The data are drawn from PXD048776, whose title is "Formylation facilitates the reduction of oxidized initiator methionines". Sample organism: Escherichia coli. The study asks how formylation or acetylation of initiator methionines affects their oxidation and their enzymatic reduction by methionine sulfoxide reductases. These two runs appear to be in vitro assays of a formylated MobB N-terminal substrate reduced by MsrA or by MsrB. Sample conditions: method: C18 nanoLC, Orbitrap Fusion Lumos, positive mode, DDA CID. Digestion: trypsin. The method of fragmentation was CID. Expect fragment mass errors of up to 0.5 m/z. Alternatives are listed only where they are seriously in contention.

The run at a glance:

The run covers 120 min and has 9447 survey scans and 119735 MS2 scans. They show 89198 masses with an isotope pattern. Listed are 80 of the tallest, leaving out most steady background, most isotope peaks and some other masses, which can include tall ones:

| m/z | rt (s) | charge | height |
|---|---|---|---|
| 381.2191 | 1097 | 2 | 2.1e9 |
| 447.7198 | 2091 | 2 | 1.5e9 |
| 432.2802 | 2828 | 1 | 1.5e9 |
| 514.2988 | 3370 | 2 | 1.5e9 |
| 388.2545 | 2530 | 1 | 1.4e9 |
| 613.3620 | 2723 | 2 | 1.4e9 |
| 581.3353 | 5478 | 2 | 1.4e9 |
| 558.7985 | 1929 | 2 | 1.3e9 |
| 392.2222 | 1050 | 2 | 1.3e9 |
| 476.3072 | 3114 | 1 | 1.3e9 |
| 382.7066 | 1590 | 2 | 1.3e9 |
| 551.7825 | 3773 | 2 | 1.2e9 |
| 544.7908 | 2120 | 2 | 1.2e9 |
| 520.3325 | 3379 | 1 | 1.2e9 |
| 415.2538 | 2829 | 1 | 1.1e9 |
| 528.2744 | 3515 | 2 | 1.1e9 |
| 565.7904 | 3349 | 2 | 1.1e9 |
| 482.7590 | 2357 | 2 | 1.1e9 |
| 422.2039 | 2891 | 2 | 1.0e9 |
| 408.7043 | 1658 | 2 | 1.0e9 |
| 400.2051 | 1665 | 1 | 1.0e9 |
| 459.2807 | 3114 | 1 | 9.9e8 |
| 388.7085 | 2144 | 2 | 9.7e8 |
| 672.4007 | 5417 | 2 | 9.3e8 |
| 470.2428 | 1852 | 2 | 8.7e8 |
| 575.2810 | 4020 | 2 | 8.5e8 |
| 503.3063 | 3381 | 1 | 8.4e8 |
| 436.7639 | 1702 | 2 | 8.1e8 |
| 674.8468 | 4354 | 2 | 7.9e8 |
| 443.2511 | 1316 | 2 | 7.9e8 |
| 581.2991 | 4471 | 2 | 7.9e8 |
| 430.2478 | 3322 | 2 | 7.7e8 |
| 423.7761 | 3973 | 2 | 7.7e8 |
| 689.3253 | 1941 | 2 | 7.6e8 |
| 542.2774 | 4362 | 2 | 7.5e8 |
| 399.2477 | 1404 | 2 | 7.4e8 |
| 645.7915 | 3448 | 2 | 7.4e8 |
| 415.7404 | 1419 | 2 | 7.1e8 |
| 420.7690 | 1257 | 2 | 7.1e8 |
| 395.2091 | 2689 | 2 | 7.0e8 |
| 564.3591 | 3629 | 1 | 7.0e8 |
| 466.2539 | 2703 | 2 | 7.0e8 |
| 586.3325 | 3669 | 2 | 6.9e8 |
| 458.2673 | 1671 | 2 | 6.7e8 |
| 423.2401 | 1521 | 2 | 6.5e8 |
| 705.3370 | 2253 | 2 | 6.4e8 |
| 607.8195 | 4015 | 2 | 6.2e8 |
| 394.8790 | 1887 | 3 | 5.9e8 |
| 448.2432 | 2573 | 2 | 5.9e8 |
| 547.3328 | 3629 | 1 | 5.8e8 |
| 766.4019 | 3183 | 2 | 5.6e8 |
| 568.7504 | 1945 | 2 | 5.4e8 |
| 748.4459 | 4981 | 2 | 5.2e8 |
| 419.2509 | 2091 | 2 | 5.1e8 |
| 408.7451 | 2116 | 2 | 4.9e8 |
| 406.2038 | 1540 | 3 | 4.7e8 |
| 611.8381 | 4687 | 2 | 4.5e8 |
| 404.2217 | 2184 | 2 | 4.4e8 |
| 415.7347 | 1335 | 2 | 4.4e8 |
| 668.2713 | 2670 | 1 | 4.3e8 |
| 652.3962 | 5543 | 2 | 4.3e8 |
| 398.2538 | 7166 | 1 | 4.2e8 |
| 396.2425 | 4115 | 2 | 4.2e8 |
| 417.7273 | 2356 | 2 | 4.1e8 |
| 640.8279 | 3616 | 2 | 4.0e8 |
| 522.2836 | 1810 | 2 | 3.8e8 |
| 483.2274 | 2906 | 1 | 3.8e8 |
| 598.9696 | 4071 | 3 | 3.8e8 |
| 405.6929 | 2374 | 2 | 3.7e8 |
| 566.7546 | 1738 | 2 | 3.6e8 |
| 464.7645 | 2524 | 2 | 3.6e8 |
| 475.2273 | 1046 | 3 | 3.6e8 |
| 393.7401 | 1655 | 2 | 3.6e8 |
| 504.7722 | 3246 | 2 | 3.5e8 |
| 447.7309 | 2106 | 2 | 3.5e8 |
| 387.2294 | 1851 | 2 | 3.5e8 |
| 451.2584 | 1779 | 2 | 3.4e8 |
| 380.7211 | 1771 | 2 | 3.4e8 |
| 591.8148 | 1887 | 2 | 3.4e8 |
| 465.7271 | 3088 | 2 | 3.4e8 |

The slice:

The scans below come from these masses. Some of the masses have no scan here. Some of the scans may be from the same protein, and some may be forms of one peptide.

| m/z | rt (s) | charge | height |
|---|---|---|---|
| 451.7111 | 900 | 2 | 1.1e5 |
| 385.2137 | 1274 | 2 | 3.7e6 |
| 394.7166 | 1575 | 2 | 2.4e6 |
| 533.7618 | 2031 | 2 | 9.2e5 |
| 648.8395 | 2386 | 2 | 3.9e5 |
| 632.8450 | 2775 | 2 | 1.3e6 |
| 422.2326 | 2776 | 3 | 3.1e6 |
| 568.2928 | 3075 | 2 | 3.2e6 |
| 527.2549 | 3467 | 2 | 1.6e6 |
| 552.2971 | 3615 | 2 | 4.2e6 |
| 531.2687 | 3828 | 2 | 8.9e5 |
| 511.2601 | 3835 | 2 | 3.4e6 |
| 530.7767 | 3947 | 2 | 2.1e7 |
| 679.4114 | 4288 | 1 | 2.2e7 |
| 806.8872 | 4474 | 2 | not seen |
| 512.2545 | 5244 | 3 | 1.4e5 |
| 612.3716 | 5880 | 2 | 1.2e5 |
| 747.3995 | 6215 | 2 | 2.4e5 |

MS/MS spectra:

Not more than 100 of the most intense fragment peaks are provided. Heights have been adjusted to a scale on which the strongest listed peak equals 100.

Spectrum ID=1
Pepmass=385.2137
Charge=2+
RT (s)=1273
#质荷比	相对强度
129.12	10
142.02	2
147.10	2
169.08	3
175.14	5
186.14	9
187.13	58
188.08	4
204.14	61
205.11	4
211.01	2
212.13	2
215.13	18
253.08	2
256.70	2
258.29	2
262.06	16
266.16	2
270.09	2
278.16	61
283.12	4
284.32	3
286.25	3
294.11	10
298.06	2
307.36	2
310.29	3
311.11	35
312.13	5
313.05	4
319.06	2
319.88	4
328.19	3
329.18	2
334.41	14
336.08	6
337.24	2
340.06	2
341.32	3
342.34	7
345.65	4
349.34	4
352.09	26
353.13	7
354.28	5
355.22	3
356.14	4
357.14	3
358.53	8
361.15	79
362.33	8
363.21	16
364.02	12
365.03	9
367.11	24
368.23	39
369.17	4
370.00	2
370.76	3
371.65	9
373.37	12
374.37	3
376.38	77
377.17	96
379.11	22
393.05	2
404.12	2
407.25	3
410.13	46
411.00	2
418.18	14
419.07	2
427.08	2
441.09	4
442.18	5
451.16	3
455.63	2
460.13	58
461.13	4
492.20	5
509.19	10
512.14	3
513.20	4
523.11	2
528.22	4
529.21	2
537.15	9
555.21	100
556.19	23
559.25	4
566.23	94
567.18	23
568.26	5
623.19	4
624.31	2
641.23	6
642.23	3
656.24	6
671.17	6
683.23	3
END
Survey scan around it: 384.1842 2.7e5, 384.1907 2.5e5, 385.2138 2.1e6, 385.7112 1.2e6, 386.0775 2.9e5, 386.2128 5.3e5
Fragment assignments: 555.21 = y5 | 377.17 = p-NH3 2+ | 566.23 = b5 | 376.38 = p-H2O 2+ | 278.16 = y5 2+ | 204.14 = y2 | 187.13 = a2 | 352.09 = b3 | 556.19 = y5 isotope | 567.18 = b5 isotope | 215.13 = b2 | 418.18 = y4 | 129.12 = y1-H2O | 186.14 = y2-H2O | 353.13 = b3 isotope | 623.19 = b6 | 451.16 = b4 | 319.06 = y3 | 419.07 = y4 isotope | 147.10 = y1 | 624.31 = b6 isotope
Proposed peptides:
#1 TIHVDGK (0.99)
From: NADH-quinone oxidoreductase subunit G (nuoG, P33602)

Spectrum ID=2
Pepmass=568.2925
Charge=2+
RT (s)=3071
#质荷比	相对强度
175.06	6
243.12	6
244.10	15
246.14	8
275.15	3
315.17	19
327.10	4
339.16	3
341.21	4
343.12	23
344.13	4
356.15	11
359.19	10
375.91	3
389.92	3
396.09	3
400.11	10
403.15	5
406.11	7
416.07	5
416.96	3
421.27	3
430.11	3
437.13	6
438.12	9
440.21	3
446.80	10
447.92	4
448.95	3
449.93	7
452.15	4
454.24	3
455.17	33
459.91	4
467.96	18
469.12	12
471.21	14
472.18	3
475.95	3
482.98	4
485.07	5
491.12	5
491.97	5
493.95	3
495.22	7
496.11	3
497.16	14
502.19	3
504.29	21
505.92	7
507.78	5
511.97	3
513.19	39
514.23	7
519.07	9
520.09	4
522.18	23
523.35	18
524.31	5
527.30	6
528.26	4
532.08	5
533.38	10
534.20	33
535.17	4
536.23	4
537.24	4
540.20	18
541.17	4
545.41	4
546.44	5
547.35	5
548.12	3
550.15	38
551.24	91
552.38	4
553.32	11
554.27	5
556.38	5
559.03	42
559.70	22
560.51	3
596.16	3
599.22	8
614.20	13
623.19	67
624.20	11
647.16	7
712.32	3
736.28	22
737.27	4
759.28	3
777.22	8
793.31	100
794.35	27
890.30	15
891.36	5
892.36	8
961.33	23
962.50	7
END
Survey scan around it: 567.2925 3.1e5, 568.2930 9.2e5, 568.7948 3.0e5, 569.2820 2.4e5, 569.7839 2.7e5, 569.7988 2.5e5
Fragment assignments: 793.31 = y7 | 623.19 = y5 | 559.03 = p-H2O 2+ | 513.19 = b6 | 794.35 = y7 isotope | 522.18 = y4 | 961.33 = b10 | 343.12 = b4 | 736.28 = y6 | 540.20 = y10 2+ | 890.30 = b9 | 244.10 = b3 | 614.20 = b7 | 624.20 = y5 isotope | 400.11 = b5 | 446.80 = y8 2+ | 359.19 = y3 | 246.14 = y2 | 777.22 = b8 | 892.36 = y8 | 514.23 = b6 isotope | 962.50 = b10 isotope | 175.06 = y1 | 891.36 = b9 isotope | 737.27 = y6 isotope | 596.16 = b7-H2O | 759.28 = b8-H2O
Proposed peptides:
#1 GADVGITM[Dioxidation]IAR (0.90)
From: NADH-quinone oxidoreductase subunit G (nuoG, P33602)

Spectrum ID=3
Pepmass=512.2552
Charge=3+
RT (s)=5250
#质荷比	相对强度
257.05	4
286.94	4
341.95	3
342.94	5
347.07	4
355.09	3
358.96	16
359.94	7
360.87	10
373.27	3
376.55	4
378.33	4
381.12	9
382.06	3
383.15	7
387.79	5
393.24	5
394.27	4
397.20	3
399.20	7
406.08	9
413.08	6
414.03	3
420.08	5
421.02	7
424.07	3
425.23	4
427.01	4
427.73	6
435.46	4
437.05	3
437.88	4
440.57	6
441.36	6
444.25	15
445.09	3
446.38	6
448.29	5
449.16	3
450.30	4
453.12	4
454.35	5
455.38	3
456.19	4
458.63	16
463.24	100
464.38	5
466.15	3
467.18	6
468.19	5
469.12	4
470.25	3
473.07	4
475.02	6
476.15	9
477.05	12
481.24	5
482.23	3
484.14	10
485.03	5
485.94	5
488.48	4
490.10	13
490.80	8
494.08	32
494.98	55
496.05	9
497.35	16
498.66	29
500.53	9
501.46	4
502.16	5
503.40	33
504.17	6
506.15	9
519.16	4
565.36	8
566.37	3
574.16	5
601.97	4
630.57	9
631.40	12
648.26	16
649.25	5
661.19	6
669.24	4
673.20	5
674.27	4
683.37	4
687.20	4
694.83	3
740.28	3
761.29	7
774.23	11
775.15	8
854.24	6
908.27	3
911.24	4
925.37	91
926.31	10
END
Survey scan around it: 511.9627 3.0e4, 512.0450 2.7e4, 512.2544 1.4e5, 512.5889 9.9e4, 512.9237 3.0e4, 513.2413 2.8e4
Fragment assignments: 648.26 = y5 | 444.25 = b8 2+ | 774.23 = b7 | 406.08 = y3 | 630.57 = b11 2+ | 381.12 = y6 2+ | 506.15 = p-H2O 3+ | 761.29 = y6 | 661.19 = b6 | 649.25 = y5 isotope | 519.16 = y4
Proposed peptides:
#1 GEM[Oxidation]PETLLEIMQK (0.90)
From: Universal stress protein D (uspD, P0AAB8)

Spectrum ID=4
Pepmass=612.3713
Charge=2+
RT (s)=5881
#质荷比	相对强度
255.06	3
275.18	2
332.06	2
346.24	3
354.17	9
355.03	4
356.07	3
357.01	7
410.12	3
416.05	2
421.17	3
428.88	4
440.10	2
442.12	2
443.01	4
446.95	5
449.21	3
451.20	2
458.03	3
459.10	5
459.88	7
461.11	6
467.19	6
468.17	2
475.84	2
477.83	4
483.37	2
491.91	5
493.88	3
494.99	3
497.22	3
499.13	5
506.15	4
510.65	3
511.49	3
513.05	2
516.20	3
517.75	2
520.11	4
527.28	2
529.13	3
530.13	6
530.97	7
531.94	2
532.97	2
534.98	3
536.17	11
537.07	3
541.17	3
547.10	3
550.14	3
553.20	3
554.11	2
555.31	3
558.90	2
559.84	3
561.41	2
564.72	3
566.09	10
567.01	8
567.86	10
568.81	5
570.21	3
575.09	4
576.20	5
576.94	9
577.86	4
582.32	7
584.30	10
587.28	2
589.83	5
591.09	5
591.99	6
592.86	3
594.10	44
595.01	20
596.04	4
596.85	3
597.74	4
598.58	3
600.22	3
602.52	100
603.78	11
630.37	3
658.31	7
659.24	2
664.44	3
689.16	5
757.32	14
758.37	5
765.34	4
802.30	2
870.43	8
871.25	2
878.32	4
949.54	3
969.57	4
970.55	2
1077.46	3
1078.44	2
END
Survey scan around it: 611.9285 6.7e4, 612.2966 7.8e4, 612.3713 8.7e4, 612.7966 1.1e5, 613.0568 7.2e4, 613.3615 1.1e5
Fragment assignments: 757.32 = y8 | 566.09 = b5 | 354.17 = b3 | 870.43 = y9 | 658.31 = y7 | 530.13 = y6 | 467.19 = b4 | 459.10 = y5 | 758.37 = y8 isotope | 969.57 = y10 | 765.34 = b7 | 255.06 = b2 | 346.24 = y4 | 949.54 = b9 | 1077.46 = b11 | 449.21 = b4-H2O | 970.55 = y10 isotope | 468.17 = b4 isotope | 659.24 = y7 isotope | 1078.44 = b11 isotope | 871.25 = y9 isotope | 275.18 = y3
Proposed peptides:
#1 [Delta:H(2)C(2)]-IDVIVQALAGAK (0.40)
From: NADH-quinone oxidoreductase subunit G (nuoG, P33602), if the peptide is right

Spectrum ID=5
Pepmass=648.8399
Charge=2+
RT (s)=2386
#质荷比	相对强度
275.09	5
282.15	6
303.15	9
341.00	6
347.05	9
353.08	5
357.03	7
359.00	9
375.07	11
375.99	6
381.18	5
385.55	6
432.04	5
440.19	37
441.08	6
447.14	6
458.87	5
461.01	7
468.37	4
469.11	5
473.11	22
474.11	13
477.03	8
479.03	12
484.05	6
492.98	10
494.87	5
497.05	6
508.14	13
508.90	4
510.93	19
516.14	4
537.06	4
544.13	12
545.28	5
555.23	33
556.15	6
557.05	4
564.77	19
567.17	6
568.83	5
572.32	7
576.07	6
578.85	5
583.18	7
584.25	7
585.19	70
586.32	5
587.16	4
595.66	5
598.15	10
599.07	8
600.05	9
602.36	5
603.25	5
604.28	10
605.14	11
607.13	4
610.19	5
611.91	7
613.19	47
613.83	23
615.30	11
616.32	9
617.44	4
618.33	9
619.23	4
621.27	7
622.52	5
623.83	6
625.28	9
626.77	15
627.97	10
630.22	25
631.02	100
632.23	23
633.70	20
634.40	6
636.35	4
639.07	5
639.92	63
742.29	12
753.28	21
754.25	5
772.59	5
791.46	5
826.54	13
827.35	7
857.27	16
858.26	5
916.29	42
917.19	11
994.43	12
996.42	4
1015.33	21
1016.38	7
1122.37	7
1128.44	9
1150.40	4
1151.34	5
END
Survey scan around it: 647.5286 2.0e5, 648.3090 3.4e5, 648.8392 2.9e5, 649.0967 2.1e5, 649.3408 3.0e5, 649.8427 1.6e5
Fragment assignments: 639.92 = p-H2O 2+ | 613.19 = y10 2+ | 916.29 = y7 | 440.19 = y3 | 555.23 = y4 | 753.28 = y6 | 1015.33 = y8 | 564.77 = y9 2+ | 857.27 = b8 | 508.14 = y8 2+ | 994.43 = b9 | 544.13 = b5 | 742.29 = b7 | 917.19 = y7 isotope | 1128.44 = y9 | 303.15 = y2 | 625.28 = b6-H2O | 1122.37 = b10 | 1016.38 = y8 isotope | 282.15 = b3 | 556.15 = y4 isotope | 441.08 = y3 isotope | 754.25 = y6 isotope | 353.08 = a4 | 381.18 = b4 | 858.26 = b8 isotope | 545.28 = b5 isotope
Proposed peptides:
#1 APLVM[Dioxidation]VVDHQR (0.90)
From: NADH-quinone oxidoreductase subunit G (nuoG, P33602)

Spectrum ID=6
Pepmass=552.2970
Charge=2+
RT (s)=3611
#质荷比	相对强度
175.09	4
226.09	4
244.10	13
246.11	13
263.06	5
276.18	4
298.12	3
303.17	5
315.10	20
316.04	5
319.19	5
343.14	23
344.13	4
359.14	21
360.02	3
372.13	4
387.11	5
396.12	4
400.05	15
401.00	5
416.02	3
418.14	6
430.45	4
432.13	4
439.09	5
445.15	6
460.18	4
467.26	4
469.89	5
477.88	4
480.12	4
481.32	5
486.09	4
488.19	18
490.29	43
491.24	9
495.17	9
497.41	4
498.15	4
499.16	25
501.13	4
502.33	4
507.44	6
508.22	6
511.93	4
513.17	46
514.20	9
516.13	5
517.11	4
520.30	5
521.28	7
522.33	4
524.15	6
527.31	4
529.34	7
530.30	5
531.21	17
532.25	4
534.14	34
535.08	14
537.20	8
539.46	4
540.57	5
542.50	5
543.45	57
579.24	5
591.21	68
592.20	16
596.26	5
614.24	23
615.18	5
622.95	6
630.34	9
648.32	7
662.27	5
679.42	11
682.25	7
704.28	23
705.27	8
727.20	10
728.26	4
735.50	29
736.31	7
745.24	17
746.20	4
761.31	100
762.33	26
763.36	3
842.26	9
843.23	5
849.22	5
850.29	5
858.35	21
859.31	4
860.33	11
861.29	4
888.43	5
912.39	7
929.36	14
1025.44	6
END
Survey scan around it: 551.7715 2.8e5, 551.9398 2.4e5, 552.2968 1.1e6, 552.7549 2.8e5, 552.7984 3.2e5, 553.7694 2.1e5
Compared with scan 2, this peptide measures about 31.99 Da lighter. The peaks in common include scan 2's b3, b4, b5, b6, b7, y1, y2 and y3. Shifted by that mass: scan 2's b8 to 745.24, b9 to 858.35, b10 to 929.36, y4 to 490.29, y5 to 591.21.
Fragment assignments: 761.31 = y7 | 591.21 = y5 | 543.45 = p-H2O 2+ | 513.17 = b6 | 490.29 = y4 | 762.33 = y7 isotope | 704.28 = y6 | 343.14 = b4 | 614.24 = b7 | 359.14 = y3 | 858.35 = b9 | 315.10 = a4 | 488.19 = y9 2+ | 745.24 = b8 | 592.20 = y5 isotope | 400.05 = b5 | 929.36 = b10 | 244.10 = b3 | 246.11 = y2 | 860.33 = y8 | 727.20 = b8-H2O | 491.24 = y4 isotope | 514.20 = b6 isotope | 495.17 = b6-H2O | 705.27 = y6 isotope | 615.18 = b7 isotope | 401.00 = b5 isotope | 596.26 = b7-H2O | 861.29 = y8 isotope | 175.09 = y1 | 728.26 = b8-H2O isotope | 859.31 = b9 isotope | 746.20 = b8 isotope | 360.02 = y3 isotope
Proposed peptides:
#1 GADVGITMIAR (0.99)
From: NADH-quinone oxidoreductase subunit G (nuoG, P33602)

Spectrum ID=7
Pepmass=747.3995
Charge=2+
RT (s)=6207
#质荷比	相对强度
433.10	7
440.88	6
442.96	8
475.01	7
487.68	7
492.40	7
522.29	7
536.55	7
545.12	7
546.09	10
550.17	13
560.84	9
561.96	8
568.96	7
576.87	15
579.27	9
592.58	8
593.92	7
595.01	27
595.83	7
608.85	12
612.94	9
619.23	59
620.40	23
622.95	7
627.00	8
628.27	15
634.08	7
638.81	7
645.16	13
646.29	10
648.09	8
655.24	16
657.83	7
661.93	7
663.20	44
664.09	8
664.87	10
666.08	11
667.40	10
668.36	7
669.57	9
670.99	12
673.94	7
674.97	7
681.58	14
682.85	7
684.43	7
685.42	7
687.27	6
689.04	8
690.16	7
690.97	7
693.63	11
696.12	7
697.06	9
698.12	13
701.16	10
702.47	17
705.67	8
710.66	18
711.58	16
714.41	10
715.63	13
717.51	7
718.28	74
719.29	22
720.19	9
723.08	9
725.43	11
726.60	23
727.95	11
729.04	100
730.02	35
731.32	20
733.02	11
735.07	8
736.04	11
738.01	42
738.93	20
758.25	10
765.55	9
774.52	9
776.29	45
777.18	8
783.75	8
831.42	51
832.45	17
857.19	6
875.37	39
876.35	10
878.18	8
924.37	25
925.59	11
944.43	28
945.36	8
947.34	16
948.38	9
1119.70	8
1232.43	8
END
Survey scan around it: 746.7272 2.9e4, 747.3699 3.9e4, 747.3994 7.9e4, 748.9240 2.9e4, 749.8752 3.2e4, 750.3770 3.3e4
Fragment assignments: no assignments
Proposed peptides: no peptide assigned

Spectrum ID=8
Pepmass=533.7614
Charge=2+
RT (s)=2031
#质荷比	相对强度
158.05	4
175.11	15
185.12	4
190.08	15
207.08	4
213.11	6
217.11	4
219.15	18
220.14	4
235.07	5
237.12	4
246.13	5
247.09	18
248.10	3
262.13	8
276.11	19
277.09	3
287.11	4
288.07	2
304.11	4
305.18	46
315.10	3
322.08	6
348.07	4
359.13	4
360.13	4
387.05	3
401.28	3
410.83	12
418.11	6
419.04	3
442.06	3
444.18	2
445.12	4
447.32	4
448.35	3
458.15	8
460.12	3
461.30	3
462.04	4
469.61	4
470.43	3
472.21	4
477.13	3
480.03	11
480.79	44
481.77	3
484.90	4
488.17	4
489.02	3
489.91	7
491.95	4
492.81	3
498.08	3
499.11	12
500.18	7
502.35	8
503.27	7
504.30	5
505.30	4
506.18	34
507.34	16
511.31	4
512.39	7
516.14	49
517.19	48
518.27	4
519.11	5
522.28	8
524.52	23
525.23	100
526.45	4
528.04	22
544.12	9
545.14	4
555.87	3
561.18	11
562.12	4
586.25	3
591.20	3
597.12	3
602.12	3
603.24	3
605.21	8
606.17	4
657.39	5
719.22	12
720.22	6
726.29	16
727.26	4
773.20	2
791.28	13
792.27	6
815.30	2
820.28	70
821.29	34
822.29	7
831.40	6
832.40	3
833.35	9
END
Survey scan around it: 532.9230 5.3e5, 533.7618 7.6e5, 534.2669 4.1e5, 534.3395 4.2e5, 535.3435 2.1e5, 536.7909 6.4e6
Fragment assignments: 820.28 = y7 | 821.29 = y7 isotope | 506.18 = y4 | 524.52 = p-H2O 2+ | 276.11 = y2 | 247.09 = b2 | 219.15 = a2 | 175.11 = y1 | 791.28 = b7 | 410.83 = y7 2+ | 719.22 = y6 | 561.18 = b5 | 544.12 = b5-NH3 | 605.21 = y5 | 792.27 = b7 isotope | 720.22 = y6 isotope | 488.17 = y4-H2O | 562.12 = b5 isotope | 545.14 = b5-NH3 isotope | 348.07 = b3 | 445.12 = b4-NH3 | 158.05 = y1-NH3 | 444.18 = b4-H2O
Proposed peptides:
#1 FVTNVDDTR (0.99)
From: NADH-quinone oxidoreductase subunit G (nuoG, P33602)

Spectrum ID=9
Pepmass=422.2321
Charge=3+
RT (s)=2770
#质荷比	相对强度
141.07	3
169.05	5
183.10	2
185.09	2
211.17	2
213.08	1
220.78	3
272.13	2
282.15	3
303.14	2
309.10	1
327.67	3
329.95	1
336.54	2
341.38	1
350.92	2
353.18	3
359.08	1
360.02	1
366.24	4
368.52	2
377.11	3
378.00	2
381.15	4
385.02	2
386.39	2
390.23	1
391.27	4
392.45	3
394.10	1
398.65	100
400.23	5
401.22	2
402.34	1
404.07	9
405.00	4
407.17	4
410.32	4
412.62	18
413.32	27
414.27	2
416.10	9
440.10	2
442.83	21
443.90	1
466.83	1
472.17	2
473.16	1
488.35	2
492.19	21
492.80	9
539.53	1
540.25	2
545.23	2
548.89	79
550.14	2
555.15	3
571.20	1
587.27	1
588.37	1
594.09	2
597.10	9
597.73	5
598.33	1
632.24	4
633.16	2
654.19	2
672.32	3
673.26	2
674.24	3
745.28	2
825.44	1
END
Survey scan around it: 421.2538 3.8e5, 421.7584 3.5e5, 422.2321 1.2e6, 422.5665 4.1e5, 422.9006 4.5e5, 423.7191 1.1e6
Against scan 5, the neutral mass is about 31.99 Da lighter. Recurring here: scan 5's b3, b4, y2, y3 and y4. Shifted by that mass, divided by the ion's charge: that scan's y8 2+ to 492.19, y9 2+ to 548.89, y10 2+ to 597.10.
Fragment assignments: 398.65 = y10 3+ | 548.89 = y9 2+ | 413.32 = b8 2+ | 442.83 = y7 2+ | 492.19 = y8 2+ | 597.10 = y10 2+ | 404.07 = b8-H2O 2+ | 169.05 = b2 | 381.15 = b4 | 220.78 = y3 2+ | 141.07 = a2 | 377.11 = y6 2+ | 282.15 = b3 | 327.67 = y5 2+ | 555.15 = y4 | 303.14 = y2 | 440.10 = y3
Proposed peptides:
#1 APLVMVVDHQR (0.99)
From: NADH-quinone oxidoreductase subunit G (nuoG, P33602)

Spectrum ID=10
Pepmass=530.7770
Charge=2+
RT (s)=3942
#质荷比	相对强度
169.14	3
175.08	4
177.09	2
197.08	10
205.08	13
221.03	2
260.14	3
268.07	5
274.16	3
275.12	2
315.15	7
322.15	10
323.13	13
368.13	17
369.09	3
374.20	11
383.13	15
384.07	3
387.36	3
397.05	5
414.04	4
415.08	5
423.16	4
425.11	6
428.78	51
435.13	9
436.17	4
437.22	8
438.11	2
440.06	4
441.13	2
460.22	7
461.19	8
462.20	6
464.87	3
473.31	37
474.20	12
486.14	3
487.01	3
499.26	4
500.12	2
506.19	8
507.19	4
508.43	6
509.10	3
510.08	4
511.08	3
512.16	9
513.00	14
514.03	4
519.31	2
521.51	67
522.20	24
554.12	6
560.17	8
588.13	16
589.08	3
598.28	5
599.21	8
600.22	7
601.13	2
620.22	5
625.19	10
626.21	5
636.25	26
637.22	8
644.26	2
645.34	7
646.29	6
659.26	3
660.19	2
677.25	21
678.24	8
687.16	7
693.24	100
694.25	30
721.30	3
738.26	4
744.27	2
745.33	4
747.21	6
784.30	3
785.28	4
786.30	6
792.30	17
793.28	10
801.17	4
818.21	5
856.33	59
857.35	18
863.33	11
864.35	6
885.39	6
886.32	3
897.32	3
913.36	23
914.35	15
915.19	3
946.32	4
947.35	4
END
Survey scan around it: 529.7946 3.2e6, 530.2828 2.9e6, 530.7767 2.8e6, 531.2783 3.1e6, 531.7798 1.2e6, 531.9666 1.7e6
Fragment assignments: 693.24 = y6 | 521.51 = p-H2O 2+ | 856.33 = y7 | 428.78 = y7 2+ | 473.31 = y4 | 694.25 = y6 isotope | 636.25 = y5 | 913.36 = y8 | 857.35 = y7 isotope | 368.13 = b3 | 588.13 = b5 | 914.35 = b8 | 205.08 = b2 | 474.20 = y4 isotope | 374.20 = y3 | 637.22 = y5 isotope | 687.16 = b6 | 425.11 = b4 | 801.17 = b7 | 897.32 = b8-NH3 | 589.08 = b5 isotope | 915.19 = b8 isotope | 784.30 = b7-NH3 | 260.14 = y2 | 369.09 = b3 isotope | 177.09 = a2
Proposed peptides:
#1 FGYGYVNLK (0.99)
From: NADH-quinone oxidoreductase subunit G (nuoG, P33602)

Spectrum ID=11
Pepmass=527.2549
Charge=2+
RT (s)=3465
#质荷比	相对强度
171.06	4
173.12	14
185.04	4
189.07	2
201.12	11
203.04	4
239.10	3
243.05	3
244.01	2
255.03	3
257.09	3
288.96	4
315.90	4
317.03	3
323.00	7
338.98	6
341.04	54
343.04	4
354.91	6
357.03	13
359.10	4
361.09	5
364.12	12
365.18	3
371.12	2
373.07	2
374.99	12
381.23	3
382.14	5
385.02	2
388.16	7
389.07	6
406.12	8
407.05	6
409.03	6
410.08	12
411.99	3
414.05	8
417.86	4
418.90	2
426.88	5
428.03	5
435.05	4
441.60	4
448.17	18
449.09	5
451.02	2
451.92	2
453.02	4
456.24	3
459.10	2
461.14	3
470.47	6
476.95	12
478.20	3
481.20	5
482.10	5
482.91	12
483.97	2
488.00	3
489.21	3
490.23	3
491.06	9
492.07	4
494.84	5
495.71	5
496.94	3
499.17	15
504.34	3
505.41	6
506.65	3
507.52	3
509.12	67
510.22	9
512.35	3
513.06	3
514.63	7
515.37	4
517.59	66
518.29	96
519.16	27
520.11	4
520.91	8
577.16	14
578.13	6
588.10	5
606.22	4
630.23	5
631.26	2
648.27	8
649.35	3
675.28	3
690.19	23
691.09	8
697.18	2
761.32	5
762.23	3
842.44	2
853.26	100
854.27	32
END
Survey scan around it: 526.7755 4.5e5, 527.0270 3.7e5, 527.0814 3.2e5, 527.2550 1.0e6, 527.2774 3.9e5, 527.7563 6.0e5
Fragment assignments: 853.26 = y6 | 518.29 = p-H2O 2+ | 854.27 = y6 isotope | 690.19 = y5 | 448.17 = y3 | 173.12 = a2 | 577.16 = y4 | 364.12 = b3 | 476.95 = b4 or y7 2+ | 201.12 = b2 | 691.09 = y5 isotope | 578.13 = y4 isotope | 361.09 = y2 | 449.09 = y3 isotope | 606.22 = b5 | 675.28 = b6-H2O | 365.18 = b3 isotope | 459.10 = b4-H2O
Proposed peptides:
#1 TVM[Dioxidation]LESWR (0.90)
From: NADH-quinone oxidoreductase subunit G (nuoG, P33602)

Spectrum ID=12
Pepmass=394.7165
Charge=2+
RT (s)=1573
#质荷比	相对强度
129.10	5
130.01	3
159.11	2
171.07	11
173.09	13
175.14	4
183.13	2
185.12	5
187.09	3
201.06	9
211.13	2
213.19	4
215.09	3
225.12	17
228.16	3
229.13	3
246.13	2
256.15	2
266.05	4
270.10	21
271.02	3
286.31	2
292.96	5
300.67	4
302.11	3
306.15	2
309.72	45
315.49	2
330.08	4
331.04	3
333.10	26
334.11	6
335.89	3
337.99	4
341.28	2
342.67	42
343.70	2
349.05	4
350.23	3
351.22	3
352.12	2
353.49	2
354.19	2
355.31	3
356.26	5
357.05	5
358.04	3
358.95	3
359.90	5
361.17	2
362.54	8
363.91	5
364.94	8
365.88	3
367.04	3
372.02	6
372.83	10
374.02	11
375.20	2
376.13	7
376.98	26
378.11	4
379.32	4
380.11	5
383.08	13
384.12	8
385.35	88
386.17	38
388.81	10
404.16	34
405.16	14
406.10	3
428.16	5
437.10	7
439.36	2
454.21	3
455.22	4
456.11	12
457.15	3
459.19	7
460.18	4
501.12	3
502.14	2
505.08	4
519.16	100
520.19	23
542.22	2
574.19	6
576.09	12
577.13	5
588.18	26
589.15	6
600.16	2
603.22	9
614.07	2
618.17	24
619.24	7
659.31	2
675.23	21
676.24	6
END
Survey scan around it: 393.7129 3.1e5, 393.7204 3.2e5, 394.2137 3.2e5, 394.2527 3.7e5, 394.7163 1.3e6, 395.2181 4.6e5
Fragment assignments: 519.16 = y5 | 385.35 = p-H2O 2+ | 309.72 = y6 2+ | 404.16 = y4 | 333.10 = y3 | 618.17 = y6 | 520.19 = y5 isotope | 675.23 = y7 | 270.10 = b3 | 456.11 = b5 | 171.07 = b2 | 619.24 = y6 isotope | 676.24 = y7 isotope | 457.15 = b5 isotope | 501.12 = y5-H2O
Proposed peptides:
#1 LGVN[Deamidated]AGTR (0.90)
From: NADH-quinone oxidoreductase subunit G (nuoG, P33602)

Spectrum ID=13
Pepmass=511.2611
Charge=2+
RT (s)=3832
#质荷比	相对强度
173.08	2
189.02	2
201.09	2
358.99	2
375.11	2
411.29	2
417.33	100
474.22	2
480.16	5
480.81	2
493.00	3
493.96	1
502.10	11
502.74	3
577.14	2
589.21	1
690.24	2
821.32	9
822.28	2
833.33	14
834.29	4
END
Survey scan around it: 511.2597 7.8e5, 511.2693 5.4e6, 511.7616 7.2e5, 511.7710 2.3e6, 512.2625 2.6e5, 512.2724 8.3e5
Against scan 11, the neutral mass is about 31.99 Da lighter. Recurring here: that scan's b2, y4 and y5. Shifted by that mass: scan 11's y6 to 821.32.
Fragment assignments: 502.10 = p-H2O 2+ | 821.32 = y6 | 822.28 = y6 isotope | 577.14 = y4 | 690.24 = y5 | 173.08 = a2 | 201.09 = b2
Proposed peptides:
#1 TVMLESWR (0.90)
From: NADH-quinone oxidoreductase subunit G (nuoG, P33602)

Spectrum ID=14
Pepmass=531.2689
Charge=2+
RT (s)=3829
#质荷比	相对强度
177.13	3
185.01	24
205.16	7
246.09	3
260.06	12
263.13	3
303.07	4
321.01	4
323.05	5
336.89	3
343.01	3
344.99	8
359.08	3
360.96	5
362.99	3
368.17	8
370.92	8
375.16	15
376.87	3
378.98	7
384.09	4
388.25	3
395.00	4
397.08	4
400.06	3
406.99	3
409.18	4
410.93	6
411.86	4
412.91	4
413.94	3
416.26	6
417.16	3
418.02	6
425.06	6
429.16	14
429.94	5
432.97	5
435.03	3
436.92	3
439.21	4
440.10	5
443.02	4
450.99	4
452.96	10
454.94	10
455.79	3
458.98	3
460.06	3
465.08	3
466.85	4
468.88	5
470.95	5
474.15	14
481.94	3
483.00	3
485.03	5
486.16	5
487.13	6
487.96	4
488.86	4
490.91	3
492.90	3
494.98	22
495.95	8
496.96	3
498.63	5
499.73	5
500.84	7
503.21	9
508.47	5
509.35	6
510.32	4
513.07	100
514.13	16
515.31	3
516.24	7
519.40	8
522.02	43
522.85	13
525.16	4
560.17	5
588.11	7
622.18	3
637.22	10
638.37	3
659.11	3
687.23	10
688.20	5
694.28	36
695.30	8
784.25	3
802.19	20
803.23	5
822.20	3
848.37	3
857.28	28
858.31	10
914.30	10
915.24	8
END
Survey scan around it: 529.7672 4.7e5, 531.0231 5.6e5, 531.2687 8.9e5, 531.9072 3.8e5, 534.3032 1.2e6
Relative to scan 10, the neutral mass is about 0.98 Da heavier. Shared peaks include scan 10's b4, b5, b6, y2 and y7 2+.
Fragment assignments: 522.02 = p-H2O 2+ | 694.28 = y6 | 857.28 = y7 | 802.19 = b7 | 375.16 = y3 | 429.16 = y7 2+ | 474.15 = y4 | 260.06 = y2 | 914.30 = y8 | 858.31 = y7 isotope | 637.22 = y5 | 687.23 = b6 | 695.30 = y6 isotope | 588.11 = b5 | 425.06 = b4 | 803.23 = b7 isotope | 688.20 = b6 isotope | 638.37 = y5 isotope | 784.25 = b7-H2O
Proposed peptides:
#1 FGYGYVN[Deamidated]LK (0.99)
From: NADH-quinone oxidoreductase subunit G (nuoG, P33602)

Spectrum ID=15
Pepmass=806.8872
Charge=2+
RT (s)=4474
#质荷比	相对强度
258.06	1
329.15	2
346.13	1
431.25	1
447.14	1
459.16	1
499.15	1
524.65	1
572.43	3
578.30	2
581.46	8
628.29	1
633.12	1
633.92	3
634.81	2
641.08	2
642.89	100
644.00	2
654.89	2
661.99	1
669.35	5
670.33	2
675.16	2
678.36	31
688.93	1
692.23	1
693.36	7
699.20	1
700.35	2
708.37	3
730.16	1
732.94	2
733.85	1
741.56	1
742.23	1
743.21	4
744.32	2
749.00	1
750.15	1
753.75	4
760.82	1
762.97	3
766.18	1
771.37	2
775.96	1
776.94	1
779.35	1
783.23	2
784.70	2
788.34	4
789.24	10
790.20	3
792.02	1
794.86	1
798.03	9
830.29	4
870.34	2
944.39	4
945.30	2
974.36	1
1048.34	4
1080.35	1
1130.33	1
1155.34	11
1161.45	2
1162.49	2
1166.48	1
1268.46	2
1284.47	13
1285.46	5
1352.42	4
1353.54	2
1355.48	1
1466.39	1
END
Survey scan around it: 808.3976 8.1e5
Fragment assignments: 642.89 = y11 2+ | 678.36 = y12 2+ | 1284.47 = y11 | 798.03 = p-H2O 2+ | 1285.46 = y11 isotope | 743.21 = y6 | 830.29 = y7 | 944.39 = y8 | 1352.42 = b12 | 633.92 = y11-H2O 2+ | 744.32 = y6 isotope | 783.23 = b7 | 870.34 = b8 | 1353.54 = b12 isotope | 945.30 = y8 isotope
Proposed peptides:
#1 AWAPGWNSPQAWNK (0.99)
From: NADH-quinone oxidoreductase subunit G (nuoG, P33602)

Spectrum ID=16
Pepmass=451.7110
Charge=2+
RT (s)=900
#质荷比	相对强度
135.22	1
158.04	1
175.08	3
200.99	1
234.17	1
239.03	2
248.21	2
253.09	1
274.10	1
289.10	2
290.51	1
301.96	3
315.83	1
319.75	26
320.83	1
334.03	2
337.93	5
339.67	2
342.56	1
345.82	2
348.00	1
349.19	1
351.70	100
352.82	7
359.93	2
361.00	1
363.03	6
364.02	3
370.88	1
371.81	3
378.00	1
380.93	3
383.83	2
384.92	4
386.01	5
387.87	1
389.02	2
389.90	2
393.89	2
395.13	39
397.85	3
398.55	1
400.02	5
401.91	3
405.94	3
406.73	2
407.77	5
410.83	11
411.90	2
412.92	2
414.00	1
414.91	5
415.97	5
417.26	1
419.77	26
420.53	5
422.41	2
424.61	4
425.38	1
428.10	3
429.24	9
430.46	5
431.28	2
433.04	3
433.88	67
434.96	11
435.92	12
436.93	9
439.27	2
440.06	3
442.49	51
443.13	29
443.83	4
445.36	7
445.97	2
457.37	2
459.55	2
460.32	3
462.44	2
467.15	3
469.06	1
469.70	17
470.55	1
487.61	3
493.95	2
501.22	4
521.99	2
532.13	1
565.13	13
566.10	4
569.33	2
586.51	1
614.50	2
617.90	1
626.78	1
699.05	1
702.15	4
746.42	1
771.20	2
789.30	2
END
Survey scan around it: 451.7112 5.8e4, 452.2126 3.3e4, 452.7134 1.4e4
Fragment assignments: 351.70 = y5 2+ | 442.49 = p-H2O 2+ | 395.13 = y6 2+ | 319.75 = b3-H2O | 565.13 = y4 | 435.92 = y3 | 337.93 = b3 | 566.10 = y4 isotope | 702.15 = y5 | 467.15 = b4 | 175.08 = y1
Proposed peptides:
#1 ISHEM[Oxidation]NR (0.99)
From: NADH-quinone oxidoreductase subunit G (nuoG, P33602)

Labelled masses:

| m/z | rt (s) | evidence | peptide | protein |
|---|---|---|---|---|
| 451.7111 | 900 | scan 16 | ISHEM[Oxidation]NR | nuoG |
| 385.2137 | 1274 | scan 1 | TIHVDGK | nuoG |
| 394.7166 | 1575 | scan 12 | LGVN[Deamidated]AGTR | nuoG |
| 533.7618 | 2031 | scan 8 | FVTNVDDTR | nuoG |
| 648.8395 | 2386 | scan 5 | APLVM[Dioxidation]VVDHQR | nuoG |
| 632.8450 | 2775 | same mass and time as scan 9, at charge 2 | APLVMVVDHQR | nuoG |
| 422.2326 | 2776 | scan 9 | APLVMVVDHQR | nuoG |
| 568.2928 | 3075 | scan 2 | GADVGITM[Dioxidation]IAR | nuoG |
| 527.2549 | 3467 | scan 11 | TVM[Dioxidation]LESWR | nuoG |
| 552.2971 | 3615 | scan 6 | GADVGITMIAR | nuoG |
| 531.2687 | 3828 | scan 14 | FGYGYVN[Deamidated]LK | nuoG |
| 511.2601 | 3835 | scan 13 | TVMLESWR | nuoG |
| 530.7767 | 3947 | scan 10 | FGYGYVNLK | nuoG |
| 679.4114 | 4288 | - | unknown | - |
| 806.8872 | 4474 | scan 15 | AWAPGWNSPQAWNK | nuoG |
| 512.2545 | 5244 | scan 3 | GEM[Oxidation]PETLLEIMQK | uspD |
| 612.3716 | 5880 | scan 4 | [Delta:H(2)C(2)]-IDVIVQALAGAK (only a guess) | nuoG, if the peptide is right |
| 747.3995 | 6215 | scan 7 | unknown | - |

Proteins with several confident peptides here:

- Scans 1, 2, 5, 6, 8, 9, 10, 11, 12, 13, 14, 15 and 16: 9 peptides of NADH-quinone oxidoreductase subunit G (nuoG, P33602). These scans cover residues 3-9, 144-150, 268-276, 430-438, 524-534, 587-597, 643-650, 754-767 and 850-857 of its 908 residues. Scan 4 may belong here too.